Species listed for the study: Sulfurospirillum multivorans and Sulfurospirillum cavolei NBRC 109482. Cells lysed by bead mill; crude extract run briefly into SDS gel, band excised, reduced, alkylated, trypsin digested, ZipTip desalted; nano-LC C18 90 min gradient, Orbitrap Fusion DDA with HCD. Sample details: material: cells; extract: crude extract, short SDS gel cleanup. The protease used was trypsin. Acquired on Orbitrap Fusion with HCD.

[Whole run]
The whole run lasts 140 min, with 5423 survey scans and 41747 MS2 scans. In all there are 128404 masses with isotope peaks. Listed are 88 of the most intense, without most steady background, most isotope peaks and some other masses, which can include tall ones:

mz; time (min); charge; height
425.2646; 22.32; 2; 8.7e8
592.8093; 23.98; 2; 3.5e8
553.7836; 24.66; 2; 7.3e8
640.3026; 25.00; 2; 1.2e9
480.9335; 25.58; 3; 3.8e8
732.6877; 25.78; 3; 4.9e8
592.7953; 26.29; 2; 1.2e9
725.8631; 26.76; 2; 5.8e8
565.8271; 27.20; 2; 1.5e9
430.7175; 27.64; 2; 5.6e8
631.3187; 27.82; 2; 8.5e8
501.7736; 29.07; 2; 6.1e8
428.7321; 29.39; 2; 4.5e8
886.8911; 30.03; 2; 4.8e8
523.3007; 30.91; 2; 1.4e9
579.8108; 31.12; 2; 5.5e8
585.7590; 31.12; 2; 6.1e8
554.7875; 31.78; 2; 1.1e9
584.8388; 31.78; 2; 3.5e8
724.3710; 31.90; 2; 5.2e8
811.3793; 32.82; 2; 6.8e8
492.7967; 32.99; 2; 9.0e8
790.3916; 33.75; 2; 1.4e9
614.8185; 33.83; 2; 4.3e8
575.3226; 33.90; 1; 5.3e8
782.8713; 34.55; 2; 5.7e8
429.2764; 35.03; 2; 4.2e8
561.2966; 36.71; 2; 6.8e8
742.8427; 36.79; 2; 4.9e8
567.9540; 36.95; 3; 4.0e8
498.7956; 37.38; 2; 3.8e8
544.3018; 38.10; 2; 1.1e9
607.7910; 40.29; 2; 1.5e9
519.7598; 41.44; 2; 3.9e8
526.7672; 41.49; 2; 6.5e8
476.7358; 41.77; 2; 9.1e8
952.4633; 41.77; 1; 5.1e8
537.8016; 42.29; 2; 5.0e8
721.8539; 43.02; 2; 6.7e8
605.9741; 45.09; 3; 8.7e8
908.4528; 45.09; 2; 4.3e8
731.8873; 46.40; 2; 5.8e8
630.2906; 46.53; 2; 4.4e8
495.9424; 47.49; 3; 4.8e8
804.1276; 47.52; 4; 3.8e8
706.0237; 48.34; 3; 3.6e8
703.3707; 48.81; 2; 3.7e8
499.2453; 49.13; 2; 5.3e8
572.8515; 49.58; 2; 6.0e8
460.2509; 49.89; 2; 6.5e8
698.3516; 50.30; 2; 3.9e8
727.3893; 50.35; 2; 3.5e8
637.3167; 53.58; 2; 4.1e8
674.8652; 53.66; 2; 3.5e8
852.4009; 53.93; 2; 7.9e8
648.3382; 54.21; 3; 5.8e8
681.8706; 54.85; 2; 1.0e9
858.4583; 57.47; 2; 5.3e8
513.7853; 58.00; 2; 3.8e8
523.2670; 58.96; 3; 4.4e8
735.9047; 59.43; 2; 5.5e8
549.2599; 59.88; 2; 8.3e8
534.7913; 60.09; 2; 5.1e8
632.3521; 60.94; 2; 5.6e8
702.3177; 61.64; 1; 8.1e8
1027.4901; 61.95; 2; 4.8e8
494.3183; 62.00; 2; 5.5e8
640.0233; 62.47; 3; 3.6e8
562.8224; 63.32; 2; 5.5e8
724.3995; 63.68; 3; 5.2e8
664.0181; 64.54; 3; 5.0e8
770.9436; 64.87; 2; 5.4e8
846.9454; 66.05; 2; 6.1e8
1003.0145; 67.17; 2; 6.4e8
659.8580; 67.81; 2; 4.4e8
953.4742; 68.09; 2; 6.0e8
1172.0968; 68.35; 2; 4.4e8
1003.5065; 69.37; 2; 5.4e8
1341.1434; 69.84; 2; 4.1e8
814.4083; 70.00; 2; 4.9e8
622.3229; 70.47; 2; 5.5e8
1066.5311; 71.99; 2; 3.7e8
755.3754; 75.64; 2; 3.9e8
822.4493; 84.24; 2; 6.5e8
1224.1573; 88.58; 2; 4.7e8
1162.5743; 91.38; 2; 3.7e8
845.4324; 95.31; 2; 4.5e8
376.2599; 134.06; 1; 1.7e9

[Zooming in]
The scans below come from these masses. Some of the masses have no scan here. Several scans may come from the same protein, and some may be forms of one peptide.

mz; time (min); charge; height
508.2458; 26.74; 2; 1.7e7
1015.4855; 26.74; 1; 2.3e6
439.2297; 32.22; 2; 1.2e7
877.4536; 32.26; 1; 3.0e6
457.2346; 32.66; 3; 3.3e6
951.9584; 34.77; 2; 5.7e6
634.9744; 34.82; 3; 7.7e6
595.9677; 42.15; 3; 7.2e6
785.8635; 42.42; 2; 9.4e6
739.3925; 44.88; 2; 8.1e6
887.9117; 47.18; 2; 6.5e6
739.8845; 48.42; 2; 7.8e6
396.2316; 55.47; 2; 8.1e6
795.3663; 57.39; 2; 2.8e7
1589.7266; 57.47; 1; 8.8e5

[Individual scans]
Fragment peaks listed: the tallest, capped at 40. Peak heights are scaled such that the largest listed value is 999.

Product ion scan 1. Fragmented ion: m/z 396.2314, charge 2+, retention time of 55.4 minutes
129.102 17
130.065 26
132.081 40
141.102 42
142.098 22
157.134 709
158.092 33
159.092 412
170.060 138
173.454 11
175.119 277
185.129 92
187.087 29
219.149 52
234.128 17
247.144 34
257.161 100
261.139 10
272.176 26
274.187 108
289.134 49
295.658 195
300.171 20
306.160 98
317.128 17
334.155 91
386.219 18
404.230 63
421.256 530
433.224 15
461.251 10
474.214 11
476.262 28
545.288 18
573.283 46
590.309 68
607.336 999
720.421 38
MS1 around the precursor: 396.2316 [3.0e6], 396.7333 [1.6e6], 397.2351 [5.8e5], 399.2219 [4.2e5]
Fragment assignments: -
Rank 1: unassigned

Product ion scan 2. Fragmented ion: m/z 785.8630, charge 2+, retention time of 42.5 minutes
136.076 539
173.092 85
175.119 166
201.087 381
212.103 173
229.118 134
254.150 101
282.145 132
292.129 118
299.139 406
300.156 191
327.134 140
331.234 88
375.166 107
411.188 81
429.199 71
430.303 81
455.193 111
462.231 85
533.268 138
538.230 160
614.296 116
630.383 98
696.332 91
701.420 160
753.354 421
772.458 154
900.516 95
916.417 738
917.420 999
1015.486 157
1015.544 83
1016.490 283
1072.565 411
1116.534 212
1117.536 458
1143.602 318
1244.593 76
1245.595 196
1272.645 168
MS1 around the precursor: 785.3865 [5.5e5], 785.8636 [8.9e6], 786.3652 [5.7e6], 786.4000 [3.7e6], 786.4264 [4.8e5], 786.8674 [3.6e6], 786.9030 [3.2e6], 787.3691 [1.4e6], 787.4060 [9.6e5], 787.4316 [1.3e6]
Fragment assignments: y1 = 175.119 | y4 = 462.231 | y5 = 533.268 | y6 = 696.332 | y7 = 753.354 | y8 = 916.417 | y9 = 1015.486 | y10 = 1116.534 | y11 = 1244.593 | b2 = 327.134 | b3 = 455.193 | b4-H2O = 538.230 | a2 = 299.139 | AE-CO internal = 173.092 | AE internal = 201.087 | YQ internal = 292.129 | immonium Y = 136.076
Rank 1: YYQTVYGYASAER
Confidence: near certain, 99%
Alternative assignments: nothing close

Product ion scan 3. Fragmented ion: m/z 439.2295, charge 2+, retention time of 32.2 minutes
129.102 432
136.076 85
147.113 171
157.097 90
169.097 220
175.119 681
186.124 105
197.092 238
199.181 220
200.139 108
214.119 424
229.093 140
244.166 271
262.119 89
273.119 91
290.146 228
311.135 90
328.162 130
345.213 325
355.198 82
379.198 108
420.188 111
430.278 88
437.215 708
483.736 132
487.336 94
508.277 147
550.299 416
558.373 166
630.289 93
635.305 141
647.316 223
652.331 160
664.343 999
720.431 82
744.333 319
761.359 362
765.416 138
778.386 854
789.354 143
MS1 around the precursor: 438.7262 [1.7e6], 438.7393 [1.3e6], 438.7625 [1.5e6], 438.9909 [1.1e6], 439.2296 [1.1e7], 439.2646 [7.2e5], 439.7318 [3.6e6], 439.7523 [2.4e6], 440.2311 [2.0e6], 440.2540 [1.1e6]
Fragment assignments: y1 = 175.119 | y2 = 290.146 | y3 = 437.215 | y4 = 550.299 | y5 = 664.343 | y6 = 778.386 | b2 = 214.119 | b3 = 328.162 | y2-NH3 = 273.119 | y3-NH3 = 420.188 | y5-NH3 = 647.316 | y6-NH3 = 761.359 | b2-NH3 = 197.092 | b3-NH3 = 311.135 | a2 = 186.124 | NN internal = 229.093
Rank 1: VNNLFDR
Confidence: near certain, 99%
Alternative assignments: nothing close

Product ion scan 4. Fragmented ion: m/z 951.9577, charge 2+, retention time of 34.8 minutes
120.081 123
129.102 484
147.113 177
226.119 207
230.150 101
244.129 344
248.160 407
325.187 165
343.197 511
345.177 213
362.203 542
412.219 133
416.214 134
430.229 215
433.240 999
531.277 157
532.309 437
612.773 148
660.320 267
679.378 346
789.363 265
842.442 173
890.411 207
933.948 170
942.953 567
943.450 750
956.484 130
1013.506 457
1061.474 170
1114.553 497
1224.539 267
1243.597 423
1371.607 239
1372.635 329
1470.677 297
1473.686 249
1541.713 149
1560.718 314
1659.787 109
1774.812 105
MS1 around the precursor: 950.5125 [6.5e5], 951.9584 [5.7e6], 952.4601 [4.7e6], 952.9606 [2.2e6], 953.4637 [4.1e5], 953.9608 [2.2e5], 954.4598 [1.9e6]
Fragment assignments: y1 = 147.113 | y2 = 248.160 | y3 = 362.203 | y4 = 433.240 | y5 = 532.309 | y6 = 679.378 | y7 = 842.442 | y8 = 956.484 | y9 = 1013.506 | y10 = 1114.553 | y11 = 1243.597 | y12 = 1372.635 | y13 = 1473.686 | y14 = 1560.718 | y15 = 1659.787 | y16 = 1774.812 | b2 = 244.129 | b3 = 343.197 | b4 = 430.229 | b5 = 531.277 | b6 = 660.320 | b7 = 789.363 | b8 = 890.411 | b10 = 1061.474 | b11 = 1224.539 | b11++ = 612.773 | b12 = 1371.607 | b13 = 1470.677 | b14 = 1541.713 | y1-H2O = 129.102 | y2-H2O = 230.150 | y3-NH3 = 345.177 | y4-NH3 = 416.214 | b2-H2O = 226.119 | b3-H2O = 325.187 | b4-H2O = 412.219 | precursor-H2O++ = 942.953 | precursor-NH3++ = 943.450 | immonium F = 120.081
Rank 1: KDVSTEETGNYFVANTK
Confidence: near certain, 99%
Alternative assignments: nothing close

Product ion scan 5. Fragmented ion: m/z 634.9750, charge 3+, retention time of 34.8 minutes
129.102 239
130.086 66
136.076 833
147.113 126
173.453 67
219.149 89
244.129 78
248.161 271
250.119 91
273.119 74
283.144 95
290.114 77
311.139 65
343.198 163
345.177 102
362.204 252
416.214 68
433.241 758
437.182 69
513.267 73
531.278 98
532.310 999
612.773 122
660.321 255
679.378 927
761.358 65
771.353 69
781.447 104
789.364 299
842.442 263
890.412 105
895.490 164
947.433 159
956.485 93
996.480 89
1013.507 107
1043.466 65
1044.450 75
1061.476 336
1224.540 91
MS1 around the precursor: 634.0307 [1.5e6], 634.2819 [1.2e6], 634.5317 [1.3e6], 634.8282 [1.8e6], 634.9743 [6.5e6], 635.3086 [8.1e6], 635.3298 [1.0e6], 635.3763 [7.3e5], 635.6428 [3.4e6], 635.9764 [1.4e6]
The same neutral mass as scan 4, in a different charge state and at about the same time. Shared peaks include that scan's y2, y3, y4, y5, y6, y7, y8 and y9.
Fragment assignments: y1 = 147.113 | y2 = 248.161 | y3 = 362.204 | y4 = 433.241 | y5 = 532.310 | y6 = 679.378 | y7 = 842.442 | y8 = 956.485 | y9 = 1013.507 | b2 = 244.129 | b3 = 343.198 | b5 = 531.278 | b6 = 660.321 | b7 = 789.364 | b8 = 890.412 | b9 = 947.433 | b10 = 1061.476 | b11 = 1224.540 | b11++ = 612.773 | b14++ = 771.353 | y1-H2O = 129.102 | y1-NH3 = 130.086 | y3-NH3 = 345.177 | y4-NH3 = 416.214 | y9-NH3 = 996.480 | b5-H2O = 513.267 | b10-H2O = 1043.466 | b10-NH3 = 1044.450 | TGN internal = 273.119 | YF-CO internal = 283.144 | YF internal = 311.139 | immonium Y = 136.076
Rank 1: KDVSTEETGNYFVANTK
Confidence: near certain, 99%
Alternative assignments: nothing close

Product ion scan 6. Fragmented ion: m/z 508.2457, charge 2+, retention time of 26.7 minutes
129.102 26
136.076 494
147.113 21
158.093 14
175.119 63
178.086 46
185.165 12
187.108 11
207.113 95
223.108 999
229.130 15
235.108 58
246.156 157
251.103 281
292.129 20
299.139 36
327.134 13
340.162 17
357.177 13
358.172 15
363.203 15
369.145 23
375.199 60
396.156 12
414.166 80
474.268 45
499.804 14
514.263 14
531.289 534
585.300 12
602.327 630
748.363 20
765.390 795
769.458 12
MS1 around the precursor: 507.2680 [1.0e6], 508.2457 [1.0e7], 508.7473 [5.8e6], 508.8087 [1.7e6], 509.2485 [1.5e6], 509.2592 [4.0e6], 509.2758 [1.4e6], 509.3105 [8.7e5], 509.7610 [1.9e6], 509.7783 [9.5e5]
Fragment assignments: y1 = 175.119 | y2 = 246.156 | y3 = 375.199 | y4 = 474.268 | y5 = 531.289 | y6 = 602.327 | y7 = 765.390 | b2 = 251.103 | b3 = 414.166 | y1-NH3 = 158.093 | y2-NH3 = 229.130 | y3-NH3 = 358.172 | y5-NH3 = 514.263 | y6-NH3 = 585.300 | y7-NH3 = 748.363 | b3-H2O = 396.156 | a2 = 223.108 | YA-CO internal = 207.113 | YA internal = 235.108 | YAG internal = 292.129 | YY-CO internal = 299.139 | YY internal = 327.134 | AGVE internal = 357.177 | immonium Y = 136.076
Rank 1: SYYAGVEAR
Confidence: near certain, 99%
Alternative assignments: nothing close

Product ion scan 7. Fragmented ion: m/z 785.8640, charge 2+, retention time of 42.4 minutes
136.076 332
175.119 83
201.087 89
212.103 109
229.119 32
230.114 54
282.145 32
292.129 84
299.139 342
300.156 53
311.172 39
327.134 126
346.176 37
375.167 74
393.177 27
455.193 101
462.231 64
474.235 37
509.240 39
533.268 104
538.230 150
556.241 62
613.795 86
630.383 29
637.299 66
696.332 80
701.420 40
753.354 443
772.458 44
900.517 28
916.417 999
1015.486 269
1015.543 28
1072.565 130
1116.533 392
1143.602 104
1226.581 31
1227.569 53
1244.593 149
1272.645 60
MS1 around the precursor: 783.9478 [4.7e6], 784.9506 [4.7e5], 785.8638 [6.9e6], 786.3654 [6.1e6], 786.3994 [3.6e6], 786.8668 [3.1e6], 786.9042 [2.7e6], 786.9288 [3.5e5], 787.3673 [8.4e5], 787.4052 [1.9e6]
The same precursor as scan 2 and at about the same time. Shared peaks include that scan's y4, y5, y6, y7, y8, y9, y10 and y11.
Fragment assignments: y1 = 175.119 | y4 = 462.231 | y5 = 533.268 | y6 = 696.332 | y7 = 753.354 | y8 = 916.417 | y9 = 1015.486 | y10 = 1116.533 | y11 = 1244.593 | b2 = 327.134 | b3 = 455.193 | b4 = 556.241 | y11-H2O = 1226.581 | y11-NH3 = 1227.569 | y11-H2O++ = 613.795 | b4-H2O = 538.230 | b5-H2O = 637.299 | a2 = 299.139 | AE internal = 201.087 | QT-H2O internal = 212.103 | QT internal = 230.114 | YQ internal = 292.129 | YQT-H2O internal = 375.167 | YQT internal = 393.177 | immonium Y = 136.076
Rank 1: YYQTVYGYASAER
Confidence: near certain, 99%
Alternative assignments: nothing close

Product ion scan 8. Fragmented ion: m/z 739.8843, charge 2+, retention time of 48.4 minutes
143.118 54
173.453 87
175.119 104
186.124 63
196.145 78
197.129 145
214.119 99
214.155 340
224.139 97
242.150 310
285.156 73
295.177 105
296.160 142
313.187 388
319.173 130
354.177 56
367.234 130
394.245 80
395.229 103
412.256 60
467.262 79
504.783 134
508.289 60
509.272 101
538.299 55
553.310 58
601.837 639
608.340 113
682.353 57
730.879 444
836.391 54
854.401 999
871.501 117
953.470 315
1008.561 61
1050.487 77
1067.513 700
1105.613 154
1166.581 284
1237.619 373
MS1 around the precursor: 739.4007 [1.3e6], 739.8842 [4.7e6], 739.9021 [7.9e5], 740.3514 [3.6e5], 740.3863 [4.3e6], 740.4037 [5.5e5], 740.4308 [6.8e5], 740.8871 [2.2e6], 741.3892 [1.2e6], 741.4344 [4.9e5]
Fragment assignments: y1 = 175.119 | y3 = 319.173 | y6 = 682.353 | y8 = 854.401 | y9 = 953.470 | y10 = 1067.513 | y11 = 1166.581 | y12 = 1237.619 | b2 = 242.150 | b3 = 313.187 | b4 = 412.256 | y8-H2O = 836.391 | y10-NH3 = 1050.487 | b2-H2O = 224.139 | b3-H2O = 295.177 | b3-NH3 = 296.160 | b4-H2O = 394.245 | b4-NH3 = 395.229 | b5-H2O = 508.289 | b5-NH3 = 509.272 | b6-NH3 = 608.340 | a2 = 214.155 | precursor-H2O++ = 730.879 | VN-CO internal = 186.124 | VN internal = 214.119 | AVN internal = 285.156
Rank 1: QLAVNVN(deam)GSYIGSR
Confidence: very likely, 95%
Alternative assignments: nothing close

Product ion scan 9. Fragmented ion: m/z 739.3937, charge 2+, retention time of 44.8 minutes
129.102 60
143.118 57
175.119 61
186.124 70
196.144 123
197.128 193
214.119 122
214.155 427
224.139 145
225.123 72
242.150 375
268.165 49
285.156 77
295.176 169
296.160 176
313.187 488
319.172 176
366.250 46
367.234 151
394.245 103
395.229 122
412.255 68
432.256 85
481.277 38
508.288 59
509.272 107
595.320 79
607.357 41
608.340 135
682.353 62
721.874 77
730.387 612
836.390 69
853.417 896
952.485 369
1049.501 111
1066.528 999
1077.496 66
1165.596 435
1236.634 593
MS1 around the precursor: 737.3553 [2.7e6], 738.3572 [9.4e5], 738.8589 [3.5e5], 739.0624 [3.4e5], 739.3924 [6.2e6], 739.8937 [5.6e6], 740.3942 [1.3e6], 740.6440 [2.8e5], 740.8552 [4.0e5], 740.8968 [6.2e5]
Relative to scan 8, the neutral mass is about 0.98 Da lighter. Recurring here: scan 8's b2, b3, b4, y1, y3 and y6. Moved by the same mass: that scan's y8 to 853.417, y9 to 952.485, y10 to 1066.528, y11 to 1165.596, y12 to 1236.634.
Fragment assignments: y1 = 175.119 | y3 = 319.172 | y4 = 432.256 | y5 = 595.320 | y6 = 682.353 | y8 = 853.417 | y9 = 952.485 | y10 = 1066.528 | y11 = 1165.596 | y12 = 1236.634 | b2 = 242.150 | b3 = 313.187 | b4 = 412.255 | y8-NH3 = 836.390 | y10-NH3 = 1049.501 | b2-H2O = 224.139 | b2-NH3 = 225.123 | b3-H2O = 295.176 | b3-NH3 = 296.160 | b4-H2O = 394.245 | b4-NH3 = 395.229 | b5-H2O = 508.288 | b5-NH3 = 509.272 | b6-H2O = 607.357 | b6-NH3 = 608.340 | a2 = 214.155 | precursor-H2O++ = 730.387 | VN-CO internal = 186.124 | VN internal = 214.119 | AVN internal = 285.156
Rank 1: QLAVNVNGSYIGSR
Confidence: near certain, 99%
Alternative assignments: nothing close

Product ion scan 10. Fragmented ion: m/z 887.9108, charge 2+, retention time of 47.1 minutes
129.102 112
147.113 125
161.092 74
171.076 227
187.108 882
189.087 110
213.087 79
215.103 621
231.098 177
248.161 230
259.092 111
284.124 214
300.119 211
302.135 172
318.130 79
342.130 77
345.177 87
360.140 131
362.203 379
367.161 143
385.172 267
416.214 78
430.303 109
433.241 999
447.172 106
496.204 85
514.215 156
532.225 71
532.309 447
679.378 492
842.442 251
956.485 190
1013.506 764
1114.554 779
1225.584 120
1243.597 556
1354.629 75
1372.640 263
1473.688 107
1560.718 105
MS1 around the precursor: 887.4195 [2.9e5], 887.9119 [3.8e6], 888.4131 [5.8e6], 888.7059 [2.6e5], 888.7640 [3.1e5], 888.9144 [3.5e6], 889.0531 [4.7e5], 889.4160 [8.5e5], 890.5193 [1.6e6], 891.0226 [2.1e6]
Against scan 4, this peptide measures about 128.09 Da lighter. Recurring here: that scan's y7, y8, y9, y10, y11, y12, y13 and y14. Moved by the same mass: that scan's b3 to 215.103 (b2 here), b4 to 302.135 (b3 here), b6 to 532.225 (b5 here).
Fragment assignments: y1 = 147.113 | y2 = 248.161 | y3 = 362.203 | y4 = 433.241 | y5 = 532.309 | y6 = 679.378 | y7 = 842.442 | y8 = 956.485 | y9 = 1013.506 | y10 = 1114.554 | y11 = 1243.597 | y12 = 1372.640 | y13 = 1473.688 | y14 = 1560.718 | b2 = 215.103 | b3 = 302.135 | b5 = 532.225 | y1-H2O = 129.102 | y3-NH3 = 345.177 | y4-NH3 = 416.214 | y11-H2O = 1225.584 | y12-H2O = 1354.629 | b3-H2O = 284.124 | b4-H2O = 385.172 | b5-H2O = 514.215 | a2 = 187.108 | ST-CO internal = 161.092 | ST-H2O internal = 171.076 | ST internal = 189.087 | TE-H2O internal = 213.087 | TE internal = 231.098 | EE internal = 259.092 | STE-H2O internal = 300.119 | STE internal = 318.130 | TEE-H2O internal = 342.130 | TEE internal = 360.140 | STEE internal = 447.172
Rank 1: DVSTEETGNYFVANTK
Confidence: near certain, 99%
Alternative assignments: nothing close

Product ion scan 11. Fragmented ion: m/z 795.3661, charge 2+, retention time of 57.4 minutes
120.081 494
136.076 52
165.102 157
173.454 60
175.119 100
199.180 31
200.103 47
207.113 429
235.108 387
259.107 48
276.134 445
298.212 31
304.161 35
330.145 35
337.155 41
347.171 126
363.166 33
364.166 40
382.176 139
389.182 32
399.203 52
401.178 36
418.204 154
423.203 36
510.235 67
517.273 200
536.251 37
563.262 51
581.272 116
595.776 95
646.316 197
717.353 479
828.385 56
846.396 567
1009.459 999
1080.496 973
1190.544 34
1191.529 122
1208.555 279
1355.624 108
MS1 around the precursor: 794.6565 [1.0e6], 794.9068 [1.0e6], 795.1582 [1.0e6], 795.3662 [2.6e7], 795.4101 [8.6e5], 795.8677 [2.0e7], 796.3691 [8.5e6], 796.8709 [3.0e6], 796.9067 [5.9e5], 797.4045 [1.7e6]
Fragment assignments: y1 = 175.119 | y2 = 304.161 | y3 = 418.204 | y4 = 517.273 | y5 = 646.316 | y6 = 717.353 | y7 = 846.396 | y8 = 1009.459 | y9 = 1080.496 | y10 = 1208.555 | y11 = 1355.624 | b2 = 235.108 | b3 = 382.176 | b4 = 510.235 | b5 = 581.272 | y3-NH3 = 401.178 | y7-H2O = 828.385 | y10-H2O = 1190.544 | y10-NH3 = 1191.529 | y10-H2O++ = 595.776 | b3-H2O = 364.166 | b5-H2O = 563.262 | a2 = 207.113 | QA internal = 200.103 | FQ internal = 276.134 | FQA internal = 347.171 | QAY internal = 363.166 | FFQ internal = 423.203 | immonium F = 120.081 | immonium Y = 136.076
Rank 1: SFFQAYEAEVNER
Confidence: near certain, 99%
Alternative assignments: nothing close

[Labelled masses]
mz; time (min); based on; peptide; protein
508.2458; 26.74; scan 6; SYYAGVEAR; Outer membrane receptor (A0AA86AM44)
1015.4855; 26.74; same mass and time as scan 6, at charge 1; SYYAGVEAR; Outer membrane receptor (A0AA86AM44)
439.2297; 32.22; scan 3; VNNLFDR; Outer membrane receptor (A0AA86AM44)
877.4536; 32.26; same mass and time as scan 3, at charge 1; VNNLFDR; Outer membrane receptor (A0AA86AM44)
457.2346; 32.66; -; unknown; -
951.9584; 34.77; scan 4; KDVSTEETGNYFVANTK; Outer membrane receptor (A0AA86AM44)
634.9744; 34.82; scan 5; KDVSTEETGNYFVANTK; Outer membrane receptor (A0AA86AM44)
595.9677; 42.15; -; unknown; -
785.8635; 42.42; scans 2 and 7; YYQTVYGYASAER; Outer membrane receptor (A0AA86AM44)
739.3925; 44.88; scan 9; QLAVNVNGSYIGSR; Outer membrane receptor (A0AA86AM44)
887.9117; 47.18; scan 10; DVSTEETGNYFVANTK; Outer membrane receptor (A0AA86AM44)
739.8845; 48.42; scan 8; QLAVNVN(deam)GSYIGSR; Outer membrane receptor (A0AA86AM44)
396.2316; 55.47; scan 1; unknown; -
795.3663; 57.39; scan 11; SFFQAYEAEVNER; acnB
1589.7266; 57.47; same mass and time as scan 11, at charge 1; SFFQAYEAEVNER; acnB

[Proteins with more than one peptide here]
- Scans 2, 3, 4, 5, 6, 7, 8, 9 and 10: 6 peptides of Outer membrane receptor (SMUL_2085, A0AA86AM44). These scans cover residues 581-611 and 626-654 of its 655 residues.